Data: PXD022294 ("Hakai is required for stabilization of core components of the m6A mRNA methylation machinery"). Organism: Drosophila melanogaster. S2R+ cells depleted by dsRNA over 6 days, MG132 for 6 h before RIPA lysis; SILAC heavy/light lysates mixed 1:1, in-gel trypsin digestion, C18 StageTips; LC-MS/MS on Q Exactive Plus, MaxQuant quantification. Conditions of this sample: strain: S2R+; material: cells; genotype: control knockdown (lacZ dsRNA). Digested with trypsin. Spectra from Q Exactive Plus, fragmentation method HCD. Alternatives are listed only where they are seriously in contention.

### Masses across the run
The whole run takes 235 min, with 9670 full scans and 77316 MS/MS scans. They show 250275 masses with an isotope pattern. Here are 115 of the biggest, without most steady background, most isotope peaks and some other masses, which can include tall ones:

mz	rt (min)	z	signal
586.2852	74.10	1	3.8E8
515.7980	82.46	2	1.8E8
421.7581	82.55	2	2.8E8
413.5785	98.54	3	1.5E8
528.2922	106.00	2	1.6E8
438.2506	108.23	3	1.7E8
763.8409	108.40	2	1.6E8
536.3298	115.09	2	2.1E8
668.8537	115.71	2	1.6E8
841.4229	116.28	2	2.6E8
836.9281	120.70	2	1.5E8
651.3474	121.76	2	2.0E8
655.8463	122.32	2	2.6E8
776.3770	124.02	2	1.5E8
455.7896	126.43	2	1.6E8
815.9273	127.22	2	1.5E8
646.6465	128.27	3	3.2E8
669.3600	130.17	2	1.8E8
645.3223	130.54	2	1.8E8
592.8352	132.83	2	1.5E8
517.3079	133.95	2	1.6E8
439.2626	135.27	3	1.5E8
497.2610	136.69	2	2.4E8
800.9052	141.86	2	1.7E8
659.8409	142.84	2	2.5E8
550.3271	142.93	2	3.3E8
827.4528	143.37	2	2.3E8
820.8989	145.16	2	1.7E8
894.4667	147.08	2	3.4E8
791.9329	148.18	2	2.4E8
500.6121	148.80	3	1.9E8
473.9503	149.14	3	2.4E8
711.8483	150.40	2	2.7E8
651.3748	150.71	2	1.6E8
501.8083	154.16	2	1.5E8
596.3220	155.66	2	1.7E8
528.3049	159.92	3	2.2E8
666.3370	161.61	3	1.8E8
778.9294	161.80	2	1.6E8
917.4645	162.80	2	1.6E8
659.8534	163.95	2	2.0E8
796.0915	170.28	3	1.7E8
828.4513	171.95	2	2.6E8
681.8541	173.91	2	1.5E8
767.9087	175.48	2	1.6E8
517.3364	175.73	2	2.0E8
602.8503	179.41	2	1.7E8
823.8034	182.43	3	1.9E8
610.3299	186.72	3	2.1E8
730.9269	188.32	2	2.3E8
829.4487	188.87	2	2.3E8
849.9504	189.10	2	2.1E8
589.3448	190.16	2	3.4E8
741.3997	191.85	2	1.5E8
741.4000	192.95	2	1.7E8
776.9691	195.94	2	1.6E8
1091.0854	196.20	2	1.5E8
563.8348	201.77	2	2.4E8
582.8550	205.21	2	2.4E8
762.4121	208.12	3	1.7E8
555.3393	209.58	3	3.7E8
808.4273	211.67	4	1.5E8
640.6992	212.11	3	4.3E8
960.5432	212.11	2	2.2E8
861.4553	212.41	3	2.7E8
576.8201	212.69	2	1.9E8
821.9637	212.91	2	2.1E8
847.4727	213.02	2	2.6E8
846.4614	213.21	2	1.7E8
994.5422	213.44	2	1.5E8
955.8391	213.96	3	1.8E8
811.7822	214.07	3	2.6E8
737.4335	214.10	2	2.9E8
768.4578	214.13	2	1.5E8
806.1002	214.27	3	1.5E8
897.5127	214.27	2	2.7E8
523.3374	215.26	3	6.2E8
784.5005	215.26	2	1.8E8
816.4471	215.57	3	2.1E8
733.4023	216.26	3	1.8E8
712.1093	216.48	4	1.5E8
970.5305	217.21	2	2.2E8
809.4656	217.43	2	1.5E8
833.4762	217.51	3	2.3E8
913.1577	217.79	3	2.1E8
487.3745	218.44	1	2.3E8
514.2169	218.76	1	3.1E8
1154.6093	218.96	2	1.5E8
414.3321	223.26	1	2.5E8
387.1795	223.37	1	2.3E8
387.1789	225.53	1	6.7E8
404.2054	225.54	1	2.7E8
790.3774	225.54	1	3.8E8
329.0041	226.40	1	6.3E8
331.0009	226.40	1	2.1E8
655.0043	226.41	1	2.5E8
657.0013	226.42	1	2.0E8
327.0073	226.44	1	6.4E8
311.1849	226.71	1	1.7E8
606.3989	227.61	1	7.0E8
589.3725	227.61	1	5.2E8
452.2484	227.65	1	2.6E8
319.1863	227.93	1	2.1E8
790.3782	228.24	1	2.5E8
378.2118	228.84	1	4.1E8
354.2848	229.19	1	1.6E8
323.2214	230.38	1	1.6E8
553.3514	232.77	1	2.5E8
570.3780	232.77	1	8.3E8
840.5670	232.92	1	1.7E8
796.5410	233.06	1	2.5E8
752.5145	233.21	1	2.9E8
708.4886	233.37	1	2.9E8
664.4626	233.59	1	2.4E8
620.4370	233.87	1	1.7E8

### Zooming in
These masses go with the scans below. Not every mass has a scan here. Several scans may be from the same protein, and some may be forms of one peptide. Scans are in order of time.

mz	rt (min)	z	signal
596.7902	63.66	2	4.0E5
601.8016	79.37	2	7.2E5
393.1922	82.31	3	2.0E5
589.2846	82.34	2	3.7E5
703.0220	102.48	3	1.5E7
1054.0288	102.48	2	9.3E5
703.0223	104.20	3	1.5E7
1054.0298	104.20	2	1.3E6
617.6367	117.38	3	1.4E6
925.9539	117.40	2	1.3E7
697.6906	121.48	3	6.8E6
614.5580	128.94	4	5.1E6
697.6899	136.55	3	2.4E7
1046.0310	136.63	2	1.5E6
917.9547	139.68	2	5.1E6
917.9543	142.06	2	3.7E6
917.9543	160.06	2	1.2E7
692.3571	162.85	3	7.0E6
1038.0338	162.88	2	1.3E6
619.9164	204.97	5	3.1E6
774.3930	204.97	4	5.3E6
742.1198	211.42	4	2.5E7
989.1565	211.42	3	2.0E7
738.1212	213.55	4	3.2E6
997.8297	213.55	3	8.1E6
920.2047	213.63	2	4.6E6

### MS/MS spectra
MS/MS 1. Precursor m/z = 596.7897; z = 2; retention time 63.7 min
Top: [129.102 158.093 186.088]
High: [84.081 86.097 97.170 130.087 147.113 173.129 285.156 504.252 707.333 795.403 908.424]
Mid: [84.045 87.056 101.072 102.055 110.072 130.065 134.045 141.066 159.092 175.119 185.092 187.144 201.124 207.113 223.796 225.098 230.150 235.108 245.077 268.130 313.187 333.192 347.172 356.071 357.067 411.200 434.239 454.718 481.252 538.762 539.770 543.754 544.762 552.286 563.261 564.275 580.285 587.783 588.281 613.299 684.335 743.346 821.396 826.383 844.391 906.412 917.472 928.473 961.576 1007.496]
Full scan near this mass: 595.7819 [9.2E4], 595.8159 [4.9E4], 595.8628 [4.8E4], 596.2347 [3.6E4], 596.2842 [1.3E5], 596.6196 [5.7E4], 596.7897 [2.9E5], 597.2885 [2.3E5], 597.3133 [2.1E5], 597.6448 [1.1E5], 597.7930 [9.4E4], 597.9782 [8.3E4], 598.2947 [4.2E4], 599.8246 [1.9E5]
Best match: NAVSHAYTW[+15.9949]K
Assignment confidence: medium, 75%
From: GH01576p (msk, Q86NK4), if the peptide is right
Fragment assignments: imm(K-NH3) (84.081), a_1 (87.056), imm(H) (110.072), y_1-H2O (129.102), y_1-NH3 (130.087), y_1 (147.113), a_2 (158.093), imm(W) (159.092), b_2 (186.088), int(AY-CO) (207.113), int(SH) (225.098), int(AY) (235.108), b_3-NH3 (268.130), b_3 (285.156), y_6(2+) (411.200), y_7(2+) (454.718), y_8(2+) (504.252), y_9(2+) (539.770), a_6 (552.286), b_6-NH3 (563.261), b_6 (580.285), prec-H2O(2+) (587.783), prec-NH3(2+) (588.281), y_4 (613.299), y_5 (684.335), b_7 (743.346), y_6 (821.396), b_8-H2O (826.383), b_8 (844.391), y_7 (908.424), y_8 (1007.496)

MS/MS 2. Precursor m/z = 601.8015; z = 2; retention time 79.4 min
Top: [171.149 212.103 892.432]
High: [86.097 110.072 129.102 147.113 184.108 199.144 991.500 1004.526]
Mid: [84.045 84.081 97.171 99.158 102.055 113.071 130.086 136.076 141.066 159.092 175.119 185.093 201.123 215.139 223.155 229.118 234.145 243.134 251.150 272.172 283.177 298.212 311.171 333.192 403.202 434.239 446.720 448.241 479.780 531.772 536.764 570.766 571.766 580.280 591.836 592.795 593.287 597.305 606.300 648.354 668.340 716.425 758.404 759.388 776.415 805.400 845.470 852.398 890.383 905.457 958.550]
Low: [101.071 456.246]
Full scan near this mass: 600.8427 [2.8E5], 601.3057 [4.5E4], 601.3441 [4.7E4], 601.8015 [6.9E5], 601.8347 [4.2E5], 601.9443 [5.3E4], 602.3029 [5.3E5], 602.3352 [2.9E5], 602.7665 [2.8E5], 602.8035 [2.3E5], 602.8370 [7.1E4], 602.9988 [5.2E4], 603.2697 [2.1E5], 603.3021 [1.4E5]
Best match: [+26.0157]-NAVSHAYTWK
Assignment confidence: fairly high, 90%
From: GH01576p (msk, Q86NK4)
Fragment assignments: imm(K-NH3) (84.081), imm(H) (110.072), a_1 (113.071), y_1-H2O (129.102), y_1-NH3 (130.086), imm(Y) (136.076), b_1 (141.066), y_1 (147.113), imm(W) (159.092), a_2 (184.108), b_2 (212.103), a_3 (283.177), b_3 (311.171), y_2 (333.192), y_6(2+) (403.202), y_3 (434.239), y_7(2+) (446.720), y_9(2+) (531.772), y_4-NH3 (580.280), prec-H2O(2+) (592.795), prec-NH3(2+) (593.287), y_4 (597.305), b_6 (606.300), y_5 (668.340), y_6 (805.400), b_8-H2O (852.398), y_7 (892.432), y_8 (991.500)

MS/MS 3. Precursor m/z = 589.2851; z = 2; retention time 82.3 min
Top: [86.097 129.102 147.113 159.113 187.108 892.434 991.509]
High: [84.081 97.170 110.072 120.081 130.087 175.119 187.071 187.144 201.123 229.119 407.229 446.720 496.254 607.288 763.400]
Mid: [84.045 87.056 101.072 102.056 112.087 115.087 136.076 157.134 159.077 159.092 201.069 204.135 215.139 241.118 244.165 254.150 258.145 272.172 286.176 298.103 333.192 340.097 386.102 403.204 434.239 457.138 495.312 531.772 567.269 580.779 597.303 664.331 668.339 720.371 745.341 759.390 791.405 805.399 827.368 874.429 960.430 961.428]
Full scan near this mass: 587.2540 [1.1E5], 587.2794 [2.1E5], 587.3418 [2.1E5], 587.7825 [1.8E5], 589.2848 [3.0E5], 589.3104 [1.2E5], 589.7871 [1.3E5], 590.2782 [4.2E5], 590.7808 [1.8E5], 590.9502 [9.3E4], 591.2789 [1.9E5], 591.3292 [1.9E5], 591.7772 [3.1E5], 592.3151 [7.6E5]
Relative to scan 2, this peptide measures about 25.03 Da lighter. Shared peaks include that scan's y_4, y_5, y_6, y_6(2+), y_7, y_7(2+), y_8 and y_9(2+). Moved by the same mass: that scan's b_2 to 187.071.
Best match: N[+0.9840]AVSHAYTWK
Assignment confidence: high, 99%
From: GH01576p (msk, Q86NK4)
Fragment assignments: imm(K-NH3) (84.081), imm(H) (110.072), y_1-H2O (129.102), y_1-NH3 (130.087), imm(Y) (136.076), y_1 (147.113), a_2 (159.077), imm(W) (159.092), b_2 (187.071), a_3 (258.145), y_2 (333.192), y_6(2+) (403.204), y_3 (434.239), y_7(2+) (446.720), y_8(2+) (496.254), y_9(2+) (531.772), y_4 (597.303), y_5 (668.339), y_6 (805.399), b_8-H2O (827.368), y_7-H2O (874.429), y_7 (892.434), y_8 (991.509)

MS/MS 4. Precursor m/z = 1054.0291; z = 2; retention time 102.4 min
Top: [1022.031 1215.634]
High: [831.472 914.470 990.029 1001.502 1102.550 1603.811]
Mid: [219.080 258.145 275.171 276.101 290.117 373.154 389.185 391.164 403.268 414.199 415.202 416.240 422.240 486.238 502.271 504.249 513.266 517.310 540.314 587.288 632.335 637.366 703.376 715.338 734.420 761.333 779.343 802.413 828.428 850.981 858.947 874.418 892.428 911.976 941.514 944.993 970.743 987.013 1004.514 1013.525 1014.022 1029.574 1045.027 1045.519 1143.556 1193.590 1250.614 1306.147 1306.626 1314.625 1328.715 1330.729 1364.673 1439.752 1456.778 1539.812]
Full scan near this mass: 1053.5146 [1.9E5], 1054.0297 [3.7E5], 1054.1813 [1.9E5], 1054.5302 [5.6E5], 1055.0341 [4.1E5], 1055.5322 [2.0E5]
Best match: AM[+15.9949]ATIM[+15.9949]QIITSPNADNKQK
Assignment confidence: high, 99%
From: GH01576p (msk, Q86NK4)
Fragment assignments: b_2 (219.080), y_2-NH3 (258.145), y_2 (275.171), int(M[+15.9949]Q) (276.101), b_3 (290.117), b_4-H2O (373.154), int(IM[+15.9949]Q) (389.185), b_4 (391.164), y_3 (403.268), b_5-H2O (486.238), int(IM[+15.9949]QI) (502.271), b_5 (504.249), y_4 (517.310), b_6-CH4SO (587.288), y_5 (632.335), y_6 (703.376), b_7-H2O (761.333), b_7 (779.343), y_14(2+) (802.413), b_8-CH4SO (828.428), y_15(2+) (858.947), b_8-H2O (874.418), b_8 (892.428), y_8 (914.470), b_9-CH4SO (941.514), y_17(2+) (944.993), y_9 (1001.502), prec-CH4SO(2+) (1022.031), prec-H2O(2+) (1045.027), prec-NH3(2+) (1045.519), y_10 (1102.550), b_11 (1193.590), y_11 (1215.634), y_12 (1328.715), y_13-NH3 (1439.752), y_13 (1456.778), y_14-CH4SO (1539.812), y_14 (1603.811)

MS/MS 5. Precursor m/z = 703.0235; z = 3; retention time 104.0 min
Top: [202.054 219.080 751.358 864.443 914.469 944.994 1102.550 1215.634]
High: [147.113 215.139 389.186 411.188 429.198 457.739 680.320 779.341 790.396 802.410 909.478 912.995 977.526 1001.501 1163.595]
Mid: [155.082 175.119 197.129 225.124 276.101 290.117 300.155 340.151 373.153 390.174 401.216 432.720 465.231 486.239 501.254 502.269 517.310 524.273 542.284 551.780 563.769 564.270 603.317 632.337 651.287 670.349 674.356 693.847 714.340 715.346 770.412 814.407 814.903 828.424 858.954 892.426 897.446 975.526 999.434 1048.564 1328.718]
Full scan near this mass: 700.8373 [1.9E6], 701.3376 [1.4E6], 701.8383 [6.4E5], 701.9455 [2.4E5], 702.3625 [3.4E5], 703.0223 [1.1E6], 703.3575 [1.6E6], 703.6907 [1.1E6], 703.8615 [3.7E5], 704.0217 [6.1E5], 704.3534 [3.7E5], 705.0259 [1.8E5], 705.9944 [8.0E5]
The same neutral mass as scan 4, at another charge, but 2 min later. Recurring here: that scan's y_8, y_9, y_10, y_11, y_12, y_14(2+), y_15(2+) and y_17(2+).
Best match: AM[+15.9949]ATIM[+15.9949]QIITSPNADNKQK
Assignment confidence: high, 99%
From: GH01576p (msk, Q86NK4)
Fragment assignments: y_1 (147.113), b_2-CH4SO (155.082), int(TI-H2O) (197.129), int(TI) (215.139), b_2 (219.080), int(M[+15.9949]Q) (276.101), b_3 (290.117), b_4-H2O (373.153), int(IM[+15.9949]Q) (389.186), y_8(2+) (457.739), b_5-H2O (486.239), y_9(2+) (501.254), int(IM[+15.9949]QI) (502.269), y_4 (517.310), y_10(2+) (551.780), y_5 (632.337), b_6 (651.287), b_7-CH4SO (715.346), y_14-CH4SO(2+) (770.412), b_7 (779.341), y_14(2+) (802.410), b_8-CH4SO (828.424), y_15(2+) (858.954), b_8 (892.426), y_8-NH3 (897.446), y_16(2+) (909.478), y_17-CH4SO(2+) (912.995), y_8 (914.469), y_17(2+) (944.994), y_9 (1001.501), y_10 (1102.550), y_11 (1215.634), y_12 (1328.718)

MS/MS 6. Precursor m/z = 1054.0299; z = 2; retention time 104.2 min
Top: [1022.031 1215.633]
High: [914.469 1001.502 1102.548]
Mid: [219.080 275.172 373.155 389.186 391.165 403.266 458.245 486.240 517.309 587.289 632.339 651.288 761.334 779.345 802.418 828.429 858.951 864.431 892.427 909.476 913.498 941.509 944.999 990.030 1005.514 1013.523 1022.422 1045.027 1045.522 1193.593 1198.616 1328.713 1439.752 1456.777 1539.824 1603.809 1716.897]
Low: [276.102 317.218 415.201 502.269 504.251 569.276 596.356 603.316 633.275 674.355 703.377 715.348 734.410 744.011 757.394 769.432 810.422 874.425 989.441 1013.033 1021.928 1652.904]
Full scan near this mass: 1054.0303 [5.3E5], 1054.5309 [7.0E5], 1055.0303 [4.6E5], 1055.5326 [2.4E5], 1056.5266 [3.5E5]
Same precursor as scan 4, but 2 min later. Shared peaks include that scan's y_10, y_11, y_12, y_13, y_14, y_14(2+), y_15(2+) and y_17(2+).
Best match: AM[+15.9949]ATIM[+15.9949]QIITSPNADNKQK
Assignment confidence: high, 99%
From: GH01576p (msk, Q86NK4)
Fragment assignments: b_2 (219.080), y_2 (275.172), int(M[+15.9949]Q) (276.102), b_4-H2O (373.155), int(IM[+15.9949]Q) (389.186), b_4 (391.165), y_3 (403.266), b_5-H2O (486.240), int(IM[+15.9949]QI) (502.269), b_5 (504.251), y_4 (517.309), b_6-CH4SO (587.289), y_5 (632.339), b_6-H2O (633.275), b_6 (651.288), y_6 (703.377), b_7-CH4SO (715.348), b_7-H2O (761.334), b_7 (779.345), y_14(2+) (802.418), b_8-CH4SO (828.429), y_15(2+) (858.951), a_8 (864.431), b_8-H2O (874.425), b_8 (892.427), y_16(2+) (909.476), y_8 (914.469), b_9-CH4SO (941.509), y_17(2+) (944.999), y_9 (1001.502), b_9 (1005.514), prec-CH4SO(2+) (1022.031), prec-H2O(2+) (1045.027), prec-NH3(2+) (1045.522), y_10 (1102.548), b_11 (1193.593), y_11-NH3 (1198.616), y_11 (1215.633), y_12 (1328.713), y_13-NH3 (1439.752), y_13 (1456.777), y_14-CH4SO (1539.824), y_14 (1603.809), y_15-CH4SO (1652.904), y_15 (1716.897)

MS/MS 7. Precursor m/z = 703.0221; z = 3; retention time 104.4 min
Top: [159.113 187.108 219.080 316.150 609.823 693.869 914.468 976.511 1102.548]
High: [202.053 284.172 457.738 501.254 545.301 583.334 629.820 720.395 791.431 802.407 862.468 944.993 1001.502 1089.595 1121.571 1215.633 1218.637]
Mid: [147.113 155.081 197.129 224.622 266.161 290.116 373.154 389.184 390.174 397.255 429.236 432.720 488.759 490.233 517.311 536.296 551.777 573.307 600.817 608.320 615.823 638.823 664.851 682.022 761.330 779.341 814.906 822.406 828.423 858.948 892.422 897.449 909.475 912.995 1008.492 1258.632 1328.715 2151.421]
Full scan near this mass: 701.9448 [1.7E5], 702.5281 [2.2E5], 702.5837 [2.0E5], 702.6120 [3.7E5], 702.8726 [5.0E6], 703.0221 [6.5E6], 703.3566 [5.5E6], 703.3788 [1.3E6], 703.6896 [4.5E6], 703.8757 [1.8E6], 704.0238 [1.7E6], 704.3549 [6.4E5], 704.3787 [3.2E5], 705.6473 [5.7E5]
The same neutral mass as scan 6, in a different charge state and at about the same time. Shared peaks include scan 6's y_9, y_10, y_11, y_12, y_14(2+), y_15(2+), y_16(2+) and y_17(2+).
Best match: AM[+15.9949]ATIM[+15.9949]QIITSPNADNKQK
Assignment confidence: high, 99%
From: GH01576p (msk, Q86NK4)
Fragment assignments: y_1 (147.113), b_2-CH4SO (155.081), b_2 (219.080), b_3 (290.116), b_4-H2O (373.154), int(IM[+15.9949]Q) (389.184), y_8(2+) (457.738), int(TIM[+15.9949]Q) (490.233), y_9(2+) (501.254), y_4 (517.311), y_10(2+) (551.777), y_11(2+) (608.320), b_7-H2O (761.330), b_7 (779.341), y_14(2+) (802.407), b_8-CH4SO (828.423), y_15(2+) (858.948), b_8 (892.422), y_8-NH3 (897.449), y_16(2+) (909.475), y_17-CH4SO(2+) (912.995), y_8 (914.468), y_17(2+) (944.993), y_9 (1001.502), y_10 (1102.548), y_11 (1215.633), y_12 (1328.715)

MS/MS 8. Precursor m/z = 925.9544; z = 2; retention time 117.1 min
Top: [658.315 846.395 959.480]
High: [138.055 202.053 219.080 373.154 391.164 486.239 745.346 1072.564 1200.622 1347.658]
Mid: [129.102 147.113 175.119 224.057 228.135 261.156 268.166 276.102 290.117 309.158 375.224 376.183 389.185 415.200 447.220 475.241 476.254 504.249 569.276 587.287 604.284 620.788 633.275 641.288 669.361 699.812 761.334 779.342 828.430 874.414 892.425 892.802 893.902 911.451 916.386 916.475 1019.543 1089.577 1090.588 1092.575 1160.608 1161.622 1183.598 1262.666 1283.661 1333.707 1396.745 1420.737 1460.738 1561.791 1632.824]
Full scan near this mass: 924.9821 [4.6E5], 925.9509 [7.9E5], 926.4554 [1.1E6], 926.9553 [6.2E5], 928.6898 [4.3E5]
Compared with scan 4, the neutral mass is about 256.15 Da lighter. Recurring here: scan 4's b_2, b_3, b_4, b_5, b_7 and b_8. Shifted by that mass: scan 4's y_3 to 147.113 (y_1 here), y_4 to 261.156 (y_2 here), y_5 to 376.183 (y_3 here), y_6 to 447.220 (y_4 here), y_8 to 658.315 (y_6 here).
Best match: AM[+15.9949]ATIM[+15.9949]QIITSPNADNK
Assignment confidence: high, 99%
From: GH01576p (msk, Q86NK4)
Fragment assignments: y_1-H2O (129.102), y_1 (147.113), b_2 (219.080), y_2 (261.156), int(M[+15.9949]Q) (276.102), b_3 (290.117), b_4-H2O (373.154), y_3 (376.183), int(IM[+15.9949]Q) (389.185), b_4 (391.164), y_4 (447.220), a_5 (476.254), b_5-H2O (486.239), b_5 (504.249), b_6-CH4SO (587.287), b_6-H2O (633.275), y_6-NH3 (641.288), y_6 (658.315), y_7 (745.346), b_7-H2O (761.334), b_7 (779.342), b_8-CH4SO (828.430), y_8 (846.395), b_8-H2O (874.414), b_8 (892.425), y_9 (959.480), y_10 (1072.564), y_11-NH3 (1183.598), y_11 (1200.622), y_12-CH4SO (1283.661), y_12 (1347.658), y_13-CH4SO (1396.745), y_13 (1460.738), y_14 (1561.791), y_15 (1632.824)

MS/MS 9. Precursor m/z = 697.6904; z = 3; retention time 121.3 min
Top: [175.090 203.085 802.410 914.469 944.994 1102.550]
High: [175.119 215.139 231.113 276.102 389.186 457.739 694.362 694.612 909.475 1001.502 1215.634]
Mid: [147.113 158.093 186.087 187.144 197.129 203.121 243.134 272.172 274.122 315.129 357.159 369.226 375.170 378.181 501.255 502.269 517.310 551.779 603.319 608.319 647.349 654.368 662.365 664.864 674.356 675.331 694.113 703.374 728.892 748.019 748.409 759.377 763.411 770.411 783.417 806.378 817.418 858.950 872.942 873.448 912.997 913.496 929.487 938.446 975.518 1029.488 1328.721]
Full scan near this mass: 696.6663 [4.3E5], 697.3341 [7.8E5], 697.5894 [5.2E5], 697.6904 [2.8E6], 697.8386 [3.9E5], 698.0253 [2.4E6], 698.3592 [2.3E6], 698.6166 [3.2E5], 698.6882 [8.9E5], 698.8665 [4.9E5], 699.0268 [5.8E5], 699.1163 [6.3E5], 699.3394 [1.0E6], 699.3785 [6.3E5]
Relative to scan 4, the neutral mass is about 15.99 Da lighter. Recurring here: that scan's y_8, y_9, y_10, y_11, y_12, y_14(2+), y_15(2+) and y_17(2+). Shifted by that mass: that scan's b_2 to 203.085, b_3 to 274.122, b_4 to 375.170.
Best match: AMATIM[+15.9949]QIITSPNADNKQK
Assignment confidence: high, 99%
From: GH01576p (msk, Q86NK4)
Fragment assignments: y_1 (147.113), int(NA-CO) (158.093), a_2 (175.090), int(NA) (186.087), int(TI-CO) (187.144), int(TI-H2O) (197.129), b_2 (203.085), int(TI) (215.139), b_3 (274.122), int(M[+15.9949]Q) (276.102), b_4-H2O (357.159), b_4 (375.170), int(IM[+15.9949]Q) (389.186), y_8(2+) (457.739), y_9(2+) (501.255), int(IM[+15.9949]QI) (502.269), y_4 (517.310), y_10(2+) (551.779), y_11(2+) (608.319), y_12(2+) (664.864), y_6 (703.374), y_13(2+) (728.892), y_14-CH4SO(2+) (770.411), y_14(2+) (802.410), y_7 (817.418), y_15(2+) (858.950), y_16(2+) (909.475), y_17-CH4SO(2+) (912.997), y_17-CH4SO(2+) isotope (913.496), y_8 (914.469), y_17(2+) (944.994), y_9 (1001.502), y_10 (1102.550), y_11 (1215.634), y_12 (1328.721)

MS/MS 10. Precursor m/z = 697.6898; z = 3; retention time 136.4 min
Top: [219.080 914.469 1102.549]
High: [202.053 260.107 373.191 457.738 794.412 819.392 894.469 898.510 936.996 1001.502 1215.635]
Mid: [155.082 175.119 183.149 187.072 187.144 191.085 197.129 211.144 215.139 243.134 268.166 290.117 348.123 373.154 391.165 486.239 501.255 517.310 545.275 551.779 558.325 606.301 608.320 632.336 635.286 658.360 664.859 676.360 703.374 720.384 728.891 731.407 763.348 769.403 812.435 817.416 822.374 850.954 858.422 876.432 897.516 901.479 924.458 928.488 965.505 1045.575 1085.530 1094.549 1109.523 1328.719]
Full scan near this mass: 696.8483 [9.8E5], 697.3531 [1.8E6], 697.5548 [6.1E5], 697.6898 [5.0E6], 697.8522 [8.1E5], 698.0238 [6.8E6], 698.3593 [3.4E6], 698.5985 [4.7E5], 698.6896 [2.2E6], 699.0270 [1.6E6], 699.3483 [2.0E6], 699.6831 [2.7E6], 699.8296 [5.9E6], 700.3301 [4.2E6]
The same precursor as scan 9, but 15 min later. A modification may sit on another residue here, which would move the fragments between the two sites. Shared peaks include that scan's y_9(2+), y_10, y_10(2+), y_11, y_11(2+), y_12, y_12(2+) and y_13(2+).
Best match: AM[+15.9949]ATIMQIITSPNADNKQK
Assignment confidence: high, 99%
From: GH01576p (msk, Q86NK4)
Fragment assignments: b_2-CH4SO (155.082), int(AD) (187.072), int(TI-CO) (187.144), a_2 (191.085), int(TI-H2O) (197.129), int(TI) (215.139), b_2 (219.080), int(MQ) (260.107), b_3 (290.117), b_4-H2O (373.154), int(IMQ) (373.191), b_4 (391.165), y_8(2+) (457.738), b_5-H2O (486.239), y_9(2+) (501.255), y_4 (517.310), y_10(2+) (551.779), y_11(2+) (608.320), y_5 (632.336), b_6 (635.286), y_12(2+) (664.859), prec-CH4SO(3+) (676.360), y_6 (703.374), y_13-NH3(2+) (720.384), y_13(2+) (728.891), b_7 (763.348), y_14(2+) (794.412), b_8-CH4SO (812.435), y_7 (817.416), y_15(2+) (850.954), b_8-H2O (858.422), b_8 (876.432), y_16(2+) (901.479), y_8 (914.469), y_17-NH3(2+) (928.488), y_17(2+) (936.996), y_9 (1001.502), y_10-NH3 (1085.530), y_10 (1102.549), y_11 (1215.635), y_12 (1328.719)

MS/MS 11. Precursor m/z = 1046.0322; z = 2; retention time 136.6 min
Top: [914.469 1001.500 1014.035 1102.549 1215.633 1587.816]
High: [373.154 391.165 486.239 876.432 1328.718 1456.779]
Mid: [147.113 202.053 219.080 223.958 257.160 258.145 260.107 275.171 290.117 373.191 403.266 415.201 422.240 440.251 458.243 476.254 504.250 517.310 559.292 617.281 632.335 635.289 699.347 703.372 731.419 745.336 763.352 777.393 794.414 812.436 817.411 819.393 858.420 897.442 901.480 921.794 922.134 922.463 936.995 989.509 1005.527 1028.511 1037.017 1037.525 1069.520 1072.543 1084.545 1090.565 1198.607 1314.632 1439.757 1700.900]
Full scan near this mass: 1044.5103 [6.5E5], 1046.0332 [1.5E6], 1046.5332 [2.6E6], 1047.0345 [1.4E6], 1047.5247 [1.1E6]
The same neutral mass as scan 9, at another charge, but 15 min later. A modification may sit on another residue here, which would move the fragments between the two sites. Recurring here: scan 9's y_4, y_6, y_7, y_8, y_9, y_10, y_11 and y_12.
Best match: AM[+15.9949]ATIMQIITSPNADNKQK
Assignment confidence: high, 99%
From: GH01576p (msk, Q86NK4)
Fragment assignments: y_1 (147.113), b_2 (219.080), y_2-H2O (257.160), y_2-NH3 (258.145), int(MQ) (260.107), y_2 (275.171), b_3 (290.117), b_4-H2O (373.154), int(IMQ) (373.191), b_4 (391.165), y_3 (403.266), b_5-CH4SO (440.251), a_5 (476.254), b_5-H2O (486.239), b_5 (504.250), y_4 (517.310), b_6-H2O (617.281), y_5 (632.335), b_6 (635.289), b_7-CH4SO (699.347), y_6 (703.372), b_7-H2O (745.336), b_7 (763.352), y_14(2+) (794.414), b_8-CH4SO (812.436), y_7 (817.411), b_8-H2O (858.420), b_8 (876.432), y_8-NH3 (897.442), y_16(2+) (901.480), y_8 (914.469), y_17(2+) (936.995), b_9 (989.509), y_9 (1001.500), prec-CH4SO(2+) (1014.035), prec-NH3(2+) (1037.525), y_10-H2O (1084.545), b_10 (1090.565), y_10 (1102.549), y_11-NH3 (1198.607), y_11 (1215.633), y_12 (1328.718), y_13-NH3 (1439.757), y_13 (1456.779), y_14 (1587.816), y_15 (1700.900)

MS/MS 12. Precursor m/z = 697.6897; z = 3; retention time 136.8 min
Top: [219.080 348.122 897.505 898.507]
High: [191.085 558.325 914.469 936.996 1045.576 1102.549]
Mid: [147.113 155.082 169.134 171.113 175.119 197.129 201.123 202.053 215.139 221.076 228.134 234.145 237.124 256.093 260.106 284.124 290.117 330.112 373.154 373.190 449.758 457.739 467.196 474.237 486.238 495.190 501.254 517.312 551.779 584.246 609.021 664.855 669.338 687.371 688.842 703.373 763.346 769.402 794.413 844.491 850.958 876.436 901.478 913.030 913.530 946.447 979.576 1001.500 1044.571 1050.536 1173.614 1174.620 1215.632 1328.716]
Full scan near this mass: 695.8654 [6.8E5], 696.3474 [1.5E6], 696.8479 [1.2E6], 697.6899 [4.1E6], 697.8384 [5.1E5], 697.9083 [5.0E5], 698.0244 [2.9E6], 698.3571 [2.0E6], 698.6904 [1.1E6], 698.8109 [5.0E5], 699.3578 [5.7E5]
Same precursor as scan 10 and at about the same time. Shared peaks include scan 10's y_10, y_10(2+), y_11, y_12, y_14(2+), y_15(2+), y_16(2+) and y_17(2+).
Best match: AM[+15.9949]ATIMQIITSPNADNKQK
Assignment confidence: high, 99%
From: GH01576p (msk, Q86NK4)
Fragment assignments: y_1 (147.113), b_2-CH4SO (155.082), a_2 (191.085), b_2 (219.080), b_3 (290.117), b_4-H2O (373.154), int(IMQ) (373.190), y_8(2+) (457.739), int(TIMQ) (474.237), b_5-H2O (486.238), y_9(2+) (501.254), y_4 (517.312), y_10(2+) (551.779), y_6 (703.373), b_7 (763.346), y_14(2+) (794.413), y_15(2+) (850.958), b_8 (876.436), y_16(2+) (901.478), y_8 (914.469), y_17(2+) (936.996), y_9 (1001.500), y_10 (1102.549), y_11 (1215.632), y_12 (1328.716)

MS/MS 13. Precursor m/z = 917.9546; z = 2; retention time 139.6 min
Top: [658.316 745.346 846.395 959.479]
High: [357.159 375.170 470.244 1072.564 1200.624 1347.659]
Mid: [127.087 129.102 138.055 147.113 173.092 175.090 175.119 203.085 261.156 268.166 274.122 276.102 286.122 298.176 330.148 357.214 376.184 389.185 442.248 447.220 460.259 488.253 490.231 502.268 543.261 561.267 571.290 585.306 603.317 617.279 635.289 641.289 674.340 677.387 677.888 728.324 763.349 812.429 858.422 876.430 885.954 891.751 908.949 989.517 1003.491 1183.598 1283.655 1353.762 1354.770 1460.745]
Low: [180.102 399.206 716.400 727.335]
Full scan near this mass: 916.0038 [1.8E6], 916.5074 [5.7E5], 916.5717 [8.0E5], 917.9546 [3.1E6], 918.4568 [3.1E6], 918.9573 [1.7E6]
Compared with scan 8, the neutral mass is about 16.00 Da lighter. The peaks in common include that scan's y_6, y_7, y_8, y_9, y_10, y_11, y_12 and y_13. Moved by the same mass: that scan's b_2 to 203.085, b_3 to 274.122, b_4 to 375.170, b_5 to 488.253, b_7 to 763.349.
Best match: AMATIM[+15.9949]QIITSPNADNK
Assignment confidence: high, 99%
From: GH01576p (msk, Q86NK4)
Fragment assignments: y_1-H2O (129.102), y_1 (147.113), int(AT) (173.092), a_2 (175.090), b_2 (203.085), y_2 (261.156), b_3 (274.122), int(M[+15.9949]Q) (276.102), b_4-H2O (357.159), b_4 (375.170), y_3 (376.184), int(IM[+15.9949]Q) (389.185), y_4 (447.220), a_5 (460.259), b_5-H2O (470.244), b_5 (488.253), int(TIM[+15.9949]Q) (490.231), int(IM[+15.9949]QI) (502.268), y_5 (561.267), b_6-CH4SO (571.290), b_6-H2O (617.279), b_6 (635.289), y_6-NH3 (641.289), y_6 (658.316), y_7-H2O (727.335), y_7-NH3 (728.324), y_7 (745.346), b_7 (763.349), b_8-CH4SO (812.429), y_8 (846.395), b_8-H2O (858.422), b_8 (876.430), prec-CH4SO(2+) (885.954), prec-H2O(2+) (908.949), y_9 (959.479), b_9 (989.517), y_10 (1072.564), y_11-NH3 (1183.598), y_11 (1200.624), y_12-CH4SO (1283.655), y_12 (1347.659), y_13 (1460.745)

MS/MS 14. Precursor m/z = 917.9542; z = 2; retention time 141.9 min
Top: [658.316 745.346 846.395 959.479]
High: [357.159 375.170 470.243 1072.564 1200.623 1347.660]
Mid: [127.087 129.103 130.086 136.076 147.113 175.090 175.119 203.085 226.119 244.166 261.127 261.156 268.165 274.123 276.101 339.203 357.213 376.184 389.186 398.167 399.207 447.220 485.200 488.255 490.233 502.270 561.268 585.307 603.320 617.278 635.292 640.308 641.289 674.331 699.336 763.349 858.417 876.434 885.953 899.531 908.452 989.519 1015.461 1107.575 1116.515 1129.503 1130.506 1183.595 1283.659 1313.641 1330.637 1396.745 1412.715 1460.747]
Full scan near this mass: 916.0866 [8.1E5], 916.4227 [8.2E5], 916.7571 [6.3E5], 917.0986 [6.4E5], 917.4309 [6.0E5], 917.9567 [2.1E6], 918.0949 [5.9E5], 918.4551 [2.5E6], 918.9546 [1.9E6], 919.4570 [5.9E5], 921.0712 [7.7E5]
The same precursor as scan 13, but 2 min later. Shared peaks include that scan's y_6, y_7, y_8, y_9, y_10, y_11, y_12 and y_13.
Best match: AMATIM[+15.9949]QIITSPNADNK
Assignment confidence: high, 99%
From: GH01576p (msk, Q86NK4)
Fragment assignments: y_1-H2O (129.103), y_1-NH3 (130.086), y_1 (147.113), a_2 (175.090), b_2 (203.085), int(IM[+15.9949]) (261.127), y_2 (261.156), b_3 (274.123), int(M[+15.9949]Q) (276.101), b_4-H2O (357.159), b_4 (375.170), y_3 (376.184), int(IM[+15.9949]Q) (389.186), int(PNAD) (398.167), y_4 (447.220), b_5-H2O (470.243), b_5 (488.255), int(TIM[+15.9949]Q) (490.233), int(IM[+15.9949]QI) (502.270), y_5 (561.268), b_6-H2O (617.278), b_6 (635.292), y_6-H2O (640.308), y_6-NH3 (641.289), y_6 (658.316), y_12(2+) (674.331), y_7 (745.346), b_7 (763.349), y_8 (846.395), b_8-H2O (858.417), b_8 (876.434), prec-CH4SO(2+) (885.953), y_9 (959.479), b_9 (989.519), y_10 (1072.564), y_11-NH3 (1183.595), y_11 (1200.623), y_12-CH4SO (1283.659), y_12-NH3 (1330.637), y_12 (1347.660), y_13-CH4SO (1396.745), y_13 (1460.747)

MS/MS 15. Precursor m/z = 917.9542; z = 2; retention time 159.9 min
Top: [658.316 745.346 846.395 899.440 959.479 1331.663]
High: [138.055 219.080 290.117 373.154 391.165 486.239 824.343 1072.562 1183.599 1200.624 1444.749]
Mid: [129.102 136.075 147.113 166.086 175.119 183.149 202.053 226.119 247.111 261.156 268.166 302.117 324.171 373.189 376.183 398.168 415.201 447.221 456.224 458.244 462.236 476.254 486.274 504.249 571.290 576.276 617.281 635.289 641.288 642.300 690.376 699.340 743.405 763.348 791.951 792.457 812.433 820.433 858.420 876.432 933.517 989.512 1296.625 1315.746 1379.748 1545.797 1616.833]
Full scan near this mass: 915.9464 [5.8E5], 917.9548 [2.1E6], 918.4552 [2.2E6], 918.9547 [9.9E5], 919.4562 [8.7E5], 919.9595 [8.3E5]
The same precursor as scan 14, but 18 min later. A modification may sit on another residue here, which would move the fragments between the two sites. Recurring here: scan 14's y_3, y_4, y_6, y_7, y_8, y_9, y_10 and y_11.
Best match: AM[+15.9949]ATIMQIITSPNADNK
Assignment confidence: high, 99%
From: GH01576p (msk, Q86NK4)
Fragment assignments: y_1-H2O (129.102), y_1 (147.113), b_2 (219.080), b_3-CH4SO (226.119), y_2 (261.156), b_3 (290.117), b_4-H2O (373.154), int(IMQ) (373.189), y_3 (376.183), b_4 (391.165), int(PNAD) (398.168), y_4 (447.221), a_5 (476.254), b_5-H2O (486.239), int(IMQI) (486.274), b_5 (504.249), b_6-CH4SO (571.290), b_6-H2O (617.281), b_6 (635.289), y_6-NH3 (641.288), y_6 (658.316), y_7 (745.346), b_7 (763.348), b_8-CH4SO (812.433), y_8 (846.395), b_8-H2O (858.420), b_8 (876.432), y_9 (959.479), b_9 (989.512), y_10 (1072.562), y_11-NH3 (1183.599), y_11 (1200.624), y_12 (1331.663), y_13 (1444.749), y_14 (1545.797), y_15 (1616.833)

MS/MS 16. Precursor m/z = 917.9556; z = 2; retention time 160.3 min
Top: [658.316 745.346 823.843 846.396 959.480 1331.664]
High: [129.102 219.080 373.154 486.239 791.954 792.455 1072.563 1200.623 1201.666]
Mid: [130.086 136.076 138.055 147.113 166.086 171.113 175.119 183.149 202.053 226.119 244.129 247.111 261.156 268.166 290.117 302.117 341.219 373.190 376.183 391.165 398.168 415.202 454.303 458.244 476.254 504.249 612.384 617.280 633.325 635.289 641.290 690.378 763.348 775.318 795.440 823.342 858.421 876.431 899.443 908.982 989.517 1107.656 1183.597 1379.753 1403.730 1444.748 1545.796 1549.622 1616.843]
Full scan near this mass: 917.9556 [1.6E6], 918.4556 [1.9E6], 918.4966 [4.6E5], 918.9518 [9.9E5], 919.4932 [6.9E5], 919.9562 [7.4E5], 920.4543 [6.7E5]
Same precursor as scan 13, but 21 min later. A modification may sit on another residue here, which would move the fragments between the two sites. Recurring here: that scan's y_2, y_3, y_6, y_7, y_8, y_9, y_10 and y_11.
Best match: AM[+15.9949]ATIMQIITSPNADNK
Assignment confidence: high, 99%
From: GH01576p (msk, Q86NK4)
Fragment assignments: y_1-H2O (129.102), y_1-NH3 (130.086), y_1 (147.113), b_2 (219.080), b_3-CH4SO (226.119), y_2-NH3 (244.129), y_2 (261.156), b_3 (290.117), b_4-H2O (373.154), int(IMQ) (373.190), y_3 (376.183), b_4 (391.165), int(PNAD) (398.168), a_5 (476.254), b_5-H2O (486.239), b_5 (504.249), b_6-H2O (617.280), b_6 (635.289), y_6-NH3 (641.290), y_6 (658.316), y_7 (745.346), b_7 (763.348), y_8 (846.396), b_8-H2O (858.421), b_8 (876.431), y_9 (959.480), b_9 (989.517), y_10 (1072.563), y_11-NH3 (1183.597), y_11 (1200.623), y_12 (1331.664), y_13 (1444.748), y_14 (1545.796), y_15 (1616.843)

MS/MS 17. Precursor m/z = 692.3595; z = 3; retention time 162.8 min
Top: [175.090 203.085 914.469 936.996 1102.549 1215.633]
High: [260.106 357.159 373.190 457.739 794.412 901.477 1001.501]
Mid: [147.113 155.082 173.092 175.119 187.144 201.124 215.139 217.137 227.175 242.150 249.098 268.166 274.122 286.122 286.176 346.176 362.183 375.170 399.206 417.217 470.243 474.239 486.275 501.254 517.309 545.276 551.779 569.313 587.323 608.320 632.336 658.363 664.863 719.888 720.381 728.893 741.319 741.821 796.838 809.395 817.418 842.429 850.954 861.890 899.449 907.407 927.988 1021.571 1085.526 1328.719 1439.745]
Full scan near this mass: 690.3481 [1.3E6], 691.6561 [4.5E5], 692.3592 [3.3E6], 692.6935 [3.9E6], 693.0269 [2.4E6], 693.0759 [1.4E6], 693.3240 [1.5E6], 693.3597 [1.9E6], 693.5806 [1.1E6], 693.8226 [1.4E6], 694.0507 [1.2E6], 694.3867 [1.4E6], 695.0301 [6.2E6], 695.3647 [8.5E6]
Compared with scan 12, the neutral mass is about 15.99 Da lighter. Shared peaks include scan 12's y_10, y_10(2+), y_11, y_12, y_14(2+), y_15(2+), y_16(2+) and y_17(2+). Shifted by that mass: that scan's b_2 to 203.085, b_3 to 274.122.
Best match: AMATIMQIITSPNADNKQK
Assignment confidence: high, 99%
From: GH01576p (msk, Q86NK4)
Fragment assignments: y_1 (147.113), int(AT-H2O) (155.082), int(AT) (173.092), a_2 (175.090), int(TI-CO) (187.144), b_2 (203.085), int(TI) (215.139), int(II) (227.175), int(QI) (242.150), int(MQ) (260.106), int(ATI-H2O) (268.166), b_3 (274.122), int(ATI) (286.176), b_4-H2O (357.159), int(IMQ) (373.190), b_4 (375.170), int(MATI) (417.217), y_8(2+) (457.739), b_5-H2O (470.243), int(TIMQ) (474.239), int(IMQI) (486.275), y_9(2+) (501.254), y_4 (517.309), y_10(2+) (551.779), y_11(2+) (608.320), y_5 (632.336), y_12(2+) (664.863), y_13-H2O(2+) (719.888), y_13-NH3(2+) (720.381), y_13(2+) (728.893), y_14(2+) (794.412), y_7 (817.418), b_8-H2O (842.429), y_15(2+) (850.954), y_16(2+) (901.477), y_8 (914.469), y_17-H2O(2+) (927.988), y_17(2+) (936.996), y_9 (1001.501), y_10-NH3 (1085.526), y_10 (1102.549), y_11 (1215.633), y_12 (1328.719), y_13-NH3 (1439.745)

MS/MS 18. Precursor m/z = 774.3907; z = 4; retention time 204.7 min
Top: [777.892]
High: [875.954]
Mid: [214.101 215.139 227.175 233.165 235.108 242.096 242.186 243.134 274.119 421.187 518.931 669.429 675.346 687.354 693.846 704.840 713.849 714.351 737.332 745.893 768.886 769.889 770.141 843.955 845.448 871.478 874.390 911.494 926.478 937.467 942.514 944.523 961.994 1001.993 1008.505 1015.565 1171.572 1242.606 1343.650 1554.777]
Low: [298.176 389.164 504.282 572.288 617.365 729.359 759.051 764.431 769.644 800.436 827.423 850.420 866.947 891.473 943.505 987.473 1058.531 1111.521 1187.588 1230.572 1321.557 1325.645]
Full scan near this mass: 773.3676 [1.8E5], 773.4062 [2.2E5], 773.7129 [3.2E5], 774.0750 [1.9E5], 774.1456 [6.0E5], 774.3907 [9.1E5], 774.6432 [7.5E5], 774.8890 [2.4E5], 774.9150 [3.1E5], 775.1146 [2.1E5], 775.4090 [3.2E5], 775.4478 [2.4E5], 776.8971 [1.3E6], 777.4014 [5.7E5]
Best match: LKFDIFEDYATPVPAAQSLLHSM[+15.9949]C[+125.0477]KK as its M+1 isotope
Assignment confidence: high, 99%
From: GH01576p (msk, Q86NK4)
Fragment assignments: int(LL) (227.175), int(YA) (235.108), b_2 (242.186), int(TPV) (298.176), b_4 (504.282), y_13(3+) (518.931), b_5 (617.365), y_11(2+) (693.846), y_24(4+) (713.849), y_12(2+) (729.359), y_5 (737.332), y_13-CH4SO(2+) (745.893), b_6 (764.431), y_13-H2O(2+) (768.886), prec-H2O(4+) (769.644), prec-NH3(4+) (769.889), prec-NH3(4+) isotope (770.141), y_13(2+) (777.892), y_14(2+) (827.423), y_15-CH4SO(2+) (843.955), y_15-H2O(2+) (866.947), y_6 (874.390), y_15(2+) (875.954), y_16(2+) (926.478), y_17(2+) (961.994), y_7 (987.473), b_8 (1008.505), b_9 (1171.572), y_9 (1187.588), y_21-NH3(2+) (1230.572), b_10 (1242.606), b_11-H2O (1325.645), b_11 (1343.650), y_13 (1554.777)

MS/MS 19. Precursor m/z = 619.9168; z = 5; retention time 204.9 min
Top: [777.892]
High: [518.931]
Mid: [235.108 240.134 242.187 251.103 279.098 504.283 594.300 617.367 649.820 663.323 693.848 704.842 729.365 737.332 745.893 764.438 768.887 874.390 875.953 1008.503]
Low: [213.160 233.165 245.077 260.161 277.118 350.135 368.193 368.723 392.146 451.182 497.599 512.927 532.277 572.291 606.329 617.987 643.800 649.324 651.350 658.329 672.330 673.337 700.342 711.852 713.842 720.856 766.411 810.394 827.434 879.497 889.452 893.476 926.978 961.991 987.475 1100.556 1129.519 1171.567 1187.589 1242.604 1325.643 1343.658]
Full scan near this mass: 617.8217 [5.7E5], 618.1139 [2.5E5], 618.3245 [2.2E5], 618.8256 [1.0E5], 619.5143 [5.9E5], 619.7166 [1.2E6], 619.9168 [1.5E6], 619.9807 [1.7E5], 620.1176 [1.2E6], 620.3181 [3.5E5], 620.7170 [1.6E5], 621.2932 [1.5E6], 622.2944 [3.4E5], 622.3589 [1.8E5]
Best match: LKFDIFEDYATPVPAAQSLLHSM[+15.9949]C[+125.0477]KK as its M+2 isotope
Assignment confidence: high, 99%
From: GH01576p (msk, Q86NK4)
Fragment assignments: int(YA) (235.108), int(PAA) (240.134), b_2 (242.187), int(ED) (245.077), int(DY-CO) (251.103), int(FE) (277.118), int(DY) (279.098), int(DYA) (350.135), int(PAAQ) (368.193), int(FED) (392.146), int(DYAT) (451.182), b_4 (504.283), y_13(3+) (518.931), y_9(2+) (594.300), b_5 (617.367), y_16(3+) (617.987), y_10-H2O(2+) (649.324), y_10-NH3(2+) (649.820), y_10(2+) (658.329), b_11-H2O(2+) (663.323), b_11(2+) (672.330), y_5-CH4SO (673.337), y_11(2+) (693.848), b_12-H2O(2+) (711.852), b_12(2+) (720.856), y_12(2+) (729.365), y_5 (737.332), y_13-CH4SO(2+) (745.893), b_6 (764.438), y_13-H2O(2+) (768.887), y_13(2+) (777.892), y_6-CH4SO (810.394), y_14(2+) (827.434), y_6 (874.390), y_15(2+) (875.953), b_7 (893.476), y_17(2+) (961.991), y_7 (987.475), b_8 (1008.503), y_8 (1100.556), b_9 (1171.567), y_9 (1187.589), b_10 (1242.604), b_11-H2O (1325.643), b_11 (1343.658)

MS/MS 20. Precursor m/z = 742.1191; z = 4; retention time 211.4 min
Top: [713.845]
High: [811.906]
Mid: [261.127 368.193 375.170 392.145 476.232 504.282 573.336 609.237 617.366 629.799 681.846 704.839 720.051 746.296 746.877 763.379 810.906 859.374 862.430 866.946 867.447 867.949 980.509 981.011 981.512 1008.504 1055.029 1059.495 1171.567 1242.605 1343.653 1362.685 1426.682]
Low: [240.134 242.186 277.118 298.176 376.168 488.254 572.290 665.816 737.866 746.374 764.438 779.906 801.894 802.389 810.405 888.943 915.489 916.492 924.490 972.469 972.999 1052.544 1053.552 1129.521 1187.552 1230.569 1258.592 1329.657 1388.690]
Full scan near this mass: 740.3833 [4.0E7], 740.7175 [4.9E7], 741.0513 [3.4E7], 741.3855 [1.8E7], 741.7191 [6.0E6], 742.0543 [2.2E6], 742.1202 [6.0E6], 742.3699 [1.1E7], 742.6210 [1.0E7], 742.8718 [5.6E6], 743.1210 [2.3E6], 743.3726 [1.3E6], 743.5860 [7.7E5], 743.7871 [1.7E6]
Best match: LKFDIFEDYATPVPAAQSLLHSM[+15.9949]C[+125.0477]K
Assignment confidence: high, 99%
From: GH01576p (msk, Q86NK4)
Fragment assignments: int(PAA) (240.134), b_2 (242.186), int(FE) (277.118), int(TPV) (298.176), int(PAAQ) (368.193), y_2 (375.170), int(FED) (392.145), y_12(3+) (476.232), b_4 (504.282), y_4 (609.237), b_5 (617.366), y_10(2+) (629.799), y_12-CH4SO(2+) (681.846), y_12-H2O(2+) (704.839), y_12(2+) (713.845), prec-NH3(4+) (737.866), y_5 (746.296), y_13(2+) (763.379), b_6 (764.438), y_14-CH4SO(2+) (779.906), b_14-NH3(2+) (810.405), b_14-NH3(2+) isotope (810.906), y_14(2+) (811.906), y_6 (859.374), y_15(2+) (862.430), y_16-H2O(2+) (888.943), y_7 (972.469), a_8 (980.509), b_8 (1008.504), y_8 (1059.495), b_9 (1171.567), y_9 (1187.552), b_10 (1242.605), y_10 (1258.592), b_11 (1343.653), y_12-CH4SO (1362.685), y_12 (1426.682)

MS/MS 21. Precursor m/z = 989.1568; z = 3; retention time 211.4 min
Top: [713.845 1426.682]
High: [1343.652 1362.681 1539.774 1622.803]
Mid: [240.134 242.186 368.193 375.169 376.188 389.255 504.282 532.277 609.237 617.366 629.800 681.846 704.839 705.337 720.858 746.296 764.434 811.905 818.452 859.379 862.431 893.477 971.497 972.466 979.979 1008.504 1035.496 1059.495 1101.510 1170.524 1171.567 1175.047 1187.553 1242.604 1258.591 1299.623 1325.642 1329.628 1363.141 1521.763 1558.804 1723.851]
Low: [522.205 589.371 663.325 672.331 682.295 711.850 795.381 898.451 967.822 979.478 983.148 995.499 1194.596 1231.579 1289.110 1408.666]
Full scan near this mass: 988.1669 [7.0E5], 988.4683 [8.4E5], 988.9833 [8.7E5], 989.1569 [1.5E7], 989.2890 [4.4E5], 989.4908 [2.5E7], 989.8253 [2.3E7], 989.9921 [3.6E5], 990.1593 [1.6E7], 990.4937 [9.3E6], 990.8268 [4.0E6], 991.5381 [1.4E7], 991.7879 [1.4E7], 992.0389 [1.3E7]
The same neutral mass as scan 20, in a different charge state and at about the same time. The peaks in common include scan 20's y_8, y_9, y_10, y_10(2+), y_12, y_12(2+), y_14(2+) and y_15(2+).
Best match: LKFDIFEDYATPVPAAQSLLHSM[+15.9949]C[+125.0477]K
Assignment confidence: high, 99%
From: GH01576p (msk, Q86NK4)
Fragment assignments: int(PAA) (240.134), b_2 (242.186), int(PAAQ) (368.193), y_2 (375.169), int(FDI) (376.188), b_3 (389.255), b_4 (504.282), y_3 (522.205), a_5 (589.371), y_4 (609.237), b_5 (617.366), y_10(2+) (629.800), b_11-H2O(2+) (663.325), b_11(2+) (672.331), y_12-CH4SO(2+) (681.846), y_5-CH4SO (682.295), y_12-H2O(2+) (704.839), y_12-NH3(2+) (705.337), b_12-H2O(2+) (711.850), y_12(2+) (713.845), b_12(2+) (720.858), y_5 (746.296), b_6 (764.434), y_6-CH4SO (795.381), y_14(2+) (811.905), y_6 (859.379), y_15(2+) (862.431), b_7 (893.477), prec-CH4SO(3+) (967.822), y_7 (972.466), y_17(2+) (979.478), y_17(2+) isotope (979.979), prec-H2O(3+) (983.148), y_8-CH4SO (995.499), b_8 (1008.504), y_8 (1059.495), y_19(2+) (1101.510), y_9-NH3 (1170.524), b_9 (1171.567), y_20(2+) (1175.047), y_9 (1187.553), y_10-CH4SO (1194.596), y_21(2+) (1231.579), b_10 (1242.604), y_10 (1258.591), y_22(2+) (1289.110), b_11-H2O (1325.642), y_11 (1329.628), b_11 (1343.652), y_12-CH4SO (1362.681), y_12-H2O (1408.666), y_12 (1426.682), b_13-H2O (1521.763), b_13 (1539.774), y_14-CH4SO (1558.804), y_14 (1622.803), y_15 (1723.851)

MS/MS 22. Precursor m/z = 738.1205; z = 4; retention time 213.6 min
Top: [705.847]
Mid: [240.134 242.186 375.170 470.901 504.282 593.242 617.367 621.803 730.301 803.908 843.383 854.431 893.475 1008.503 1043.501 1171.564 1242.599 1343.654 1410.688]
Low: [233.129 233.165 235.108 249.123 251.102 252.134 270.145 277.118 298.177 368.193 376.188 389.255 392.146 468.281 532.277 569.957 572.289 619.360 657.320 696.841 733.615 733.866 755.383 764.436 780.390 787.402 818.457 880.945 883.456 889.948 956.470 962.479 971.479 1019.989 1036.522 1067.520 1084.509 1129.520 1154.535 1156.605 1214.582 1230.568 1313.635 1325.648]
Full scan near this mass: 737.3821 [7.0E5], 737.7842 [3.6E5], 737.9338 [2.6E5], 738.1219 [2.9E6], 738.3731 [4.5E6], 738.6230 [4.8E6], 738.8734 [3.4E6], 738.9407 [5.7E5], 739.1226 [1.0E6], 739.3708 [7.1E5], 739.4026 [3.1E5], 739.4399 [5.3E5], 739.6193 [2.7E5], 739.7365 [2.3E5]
Relative to scan 20, the neutral mass is about 15.99 Da lighter. Recurring here: that scan's b_4, b_5, b_6, b_8, b_9, b_10, b_11 and y_2. Shifted by that mass: that scan's y_4 to 593.242, y_5 to 730.301, y_6 to 843.383, y_7 to 956.470, y_8 to 1043.501.
Best match: LKFDIFEDYATPVPAAQSLLHSMC[+125.0477]K
Assignment confidence: high, 99%
From: GH01576p (msk, Q86NK4)
Fragment assignments: int(YA) (235.108), int(PAA) (240.134), b_2 (242.186), int(FE-CO) (249.123), int(ATP-H2O) (252.134), int(ATP) (270.145), int(FE) (277.118), int(TPV) (298.177), int(PAAQ) (368.193), y_2 (375.170), int(FDI) (376.188), b_3 (389.255), int(FED) (392.146), y_12(3+) (470.901), b_4 (504.282), y_15(3+) (569.957), y_4 (593.242), b_5 (617.367), b_10(2+) (621.803), y_11(2+) (657.320), y_12-H2O(2+) (696.841), y_12(2+) (705.847), y_5 (730.301), prec-H2O(4+) (733.615), prec-NH3(4+) (733.866), y_13(2+) (755.383), b_6 (764.436), y_14(2+) (803.908), y_6 (843.383), b_15(2+) (854.431), b_16-H2O(2+) (880.945), b_16(2+) (889.948), b_7 (893.475), y_7 (956.470), y_17-H2O(2+) (962.479), y_17(2+) (971.479), b_8 (1008.503), y_18-H2O(2+) (1019.989), y_8 (1043.501), y_19-H2O(2+) (1084.509), b_9-NH3 (1154.535), b_9 (1171.564), y_21-H2O(2+) (1214.582), b_10 (1242.599), y_11 (1313.635), b_11-H2O (1325.648), b_11 (1343.654), y_12 (1410.688)

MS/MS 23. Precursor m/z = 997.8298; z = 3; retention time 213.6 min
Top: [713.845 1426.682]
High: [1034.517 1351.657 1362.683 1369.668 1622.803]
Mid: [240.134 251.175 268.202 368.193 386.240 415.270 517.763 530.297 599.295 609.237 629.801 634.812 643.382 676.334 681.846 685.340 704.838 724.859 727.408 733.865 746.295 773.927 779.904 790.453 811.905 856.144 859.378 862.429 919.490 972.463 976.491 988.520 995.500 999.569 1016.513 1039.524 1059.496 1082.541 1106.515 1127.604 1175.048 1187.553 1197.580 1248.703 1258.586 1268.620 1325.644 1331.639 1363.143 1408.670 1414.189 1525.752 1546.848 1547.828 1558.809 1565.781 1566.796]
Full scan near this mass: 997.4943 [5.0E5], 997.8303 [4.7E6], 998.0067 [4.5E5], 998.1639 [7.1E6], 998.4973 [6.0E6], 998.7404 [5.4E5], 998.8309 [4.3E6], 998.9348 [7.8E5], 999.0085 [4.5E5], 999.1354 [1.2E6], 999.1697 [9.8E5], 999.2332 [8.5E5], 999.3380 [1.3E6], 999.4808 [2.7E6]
Against scan 21, the neutral mass is about 26.02 Da heavier. Recurring here: that scan's y_10, y_10(2+), y_12, y_12(2+), y_14, y_14(2+), y_15(2+) and y_20(2+). Moved by the same mass: scan 21's b_2 to 268.202, b_3 to 415.270, b_4 to 530.297, b_5 to 643.382, b_6 to 790.453.
Best match: [+26.0157]-LKFDIFEDYATPVPAAQSLLHSM[+15.9949]C[+125.0477]K
Assignment confidence: medium, 75%
From: GH01576p (msk, Q86NK4), if the peptide is right
Fragment assignments: int(PAA) (240.134), b_2-NH3 (251.175), b_2 (268.202), int(PAAQ) (368.193), b_3 (415.270), b_8(2+) (517.763), b_4 (530.297), b_9(2+) (599.295), y_4 (609.237), y_10(2+) (629.801), b_10(2+) (634.812), b_5 (643.382), b_11-H2O(2+) (676.334), y_12-CH4SO(2+) (681.846), b_11(2+) (685.340), y_12-H2O(2+) (704.838), y_12(2+) (713.845), b_12-H2O(2+) (724.859), b_12(2+) (733.865), y_5 (746.295), y_14-CH4SO(2+) (779.904), b_6 (790.453), y_14(2+) (811.905), y_6 (859.378), y_15(2+) (862.429), b_7 (919.490), y_7 (972.463), prec-CH4SO(3+) (976.491), y_8-CH4SO (995.500), b_8-H2O (1016.513), b_8 (1034.517), y_8 (1059.496), y_20(2+) (1175.048), y_9 (1187.553), b_9 (1197.580), y_10 (1258.586), b_10 (1268.620), b_11-H2O (1351.657), y_12-CH4SO (1362.683), b_11 (1369.668), y_12-H2O (1408.670), b_24-H2O(2+) (1414.189), y_12 (1426.682), y_13 (1525.752), y_14-CH4SO (1558.809), b_13 (1565.781), b_13 isotope (1566.796), y_14 (1622.803)

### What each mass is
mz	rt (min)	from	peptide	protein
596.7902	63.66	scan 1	NAVSHAYTW[+15.9949]K (uncertain)	msk, if the peptide is right
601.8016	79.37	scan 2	[+26.0157]-NAVSHAYTWK	msk
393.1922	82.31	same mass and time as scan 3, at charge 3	N[+0.9840]AVSHAYTWK	msk
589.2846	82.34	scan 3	N[+0.9840]AVSHAYTWK	msk
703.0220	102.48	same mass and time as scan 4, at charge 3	AM[+15.9949]ATIM[+15.9949]QIITSPNADNKQK	msk
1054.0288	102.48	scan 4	AM[+15.9949]ATIM[+15.9949]QIITSPNADNKQK	msk
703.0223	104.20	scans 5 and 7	AM[+15.9949]ATIM[+15.9949]QIITSPNADNKQK	msk
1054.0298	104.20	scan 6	AM[+15.9949]ATIM[+15.9949]QIITSPNADNKQK	msk
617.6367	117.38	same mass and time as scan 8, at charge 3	AM[+15.9949]ATIM[+15.9949]QIITSPNADNK	msk
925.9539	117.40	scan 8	AM[+15.9949]ATIM[+15.9949]QIITSPNADNK	msk
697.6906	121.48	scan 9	AMATIM[+15.9949]QIITSPNADNKQK	msk
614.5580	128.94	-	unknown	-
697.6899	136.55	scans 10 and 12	AM[+15.9949]ATIMQIITSPNADNKQK	msk
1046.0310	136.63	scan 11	AM[+15.9949]ATIMQIITSPNADNKQK	msk
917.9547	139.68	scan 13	AMATIM[+15.9949]QIITSPNADNK	msk
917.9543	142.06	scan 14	AMATIM[+15.9949]QIITSPNADNK	msk
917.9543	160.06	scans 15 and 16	AM[+15.9949]ATIMQIITSPNADNK	msk
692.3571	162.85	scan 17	AMATIMQIITSPNADNKQK	msk
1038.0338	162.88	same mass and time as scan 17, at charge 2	AMATIMQIITSPNADNKQK	msk
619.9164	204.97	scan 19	LKFDIFEDYATPVPAAQSLLHSM[+15.9949]C[+125.0477]KK as its M+2 isotope	msk
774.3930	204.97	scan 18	LKFDIFEDYATPVPAAQSLLHSM[+15.9949]C[+125.0477]KK as its M+1 isotope	msk
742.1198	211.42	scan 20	LKFDIFEDYATPVPAAQSLLHSM[+15.9949]C[+125.0477]K	msk
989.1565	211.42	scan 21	LKFDIFEDYATPVPAAQSLLHSM[+15.9949]C[+125.0477]K	msk
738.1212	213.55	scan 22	LKFDIFEDYATPVPAAQSLLHSMC[+125.0477]K	msk
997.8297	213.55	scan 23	[+26.0157]-LKFDIFEDYATPVPAAQSLLHSM[+15.9949]C[+125.0477]K (uncertain)	msk, if the peptide is right
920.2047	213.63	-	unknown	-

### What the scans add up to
- Scans 2, 3, 4, 5, 6, 7, 8, 9, 10, 11, 12, 13, 14, 15, 16, 17, 18, 19, 20, 21 and 22: 5 peptides of GH01576p (msk, Q86NK4). These scans cover residues 333-342, 380-405 and 413-431 of its 1049 residues. Scans 1 and 23 may belong here too.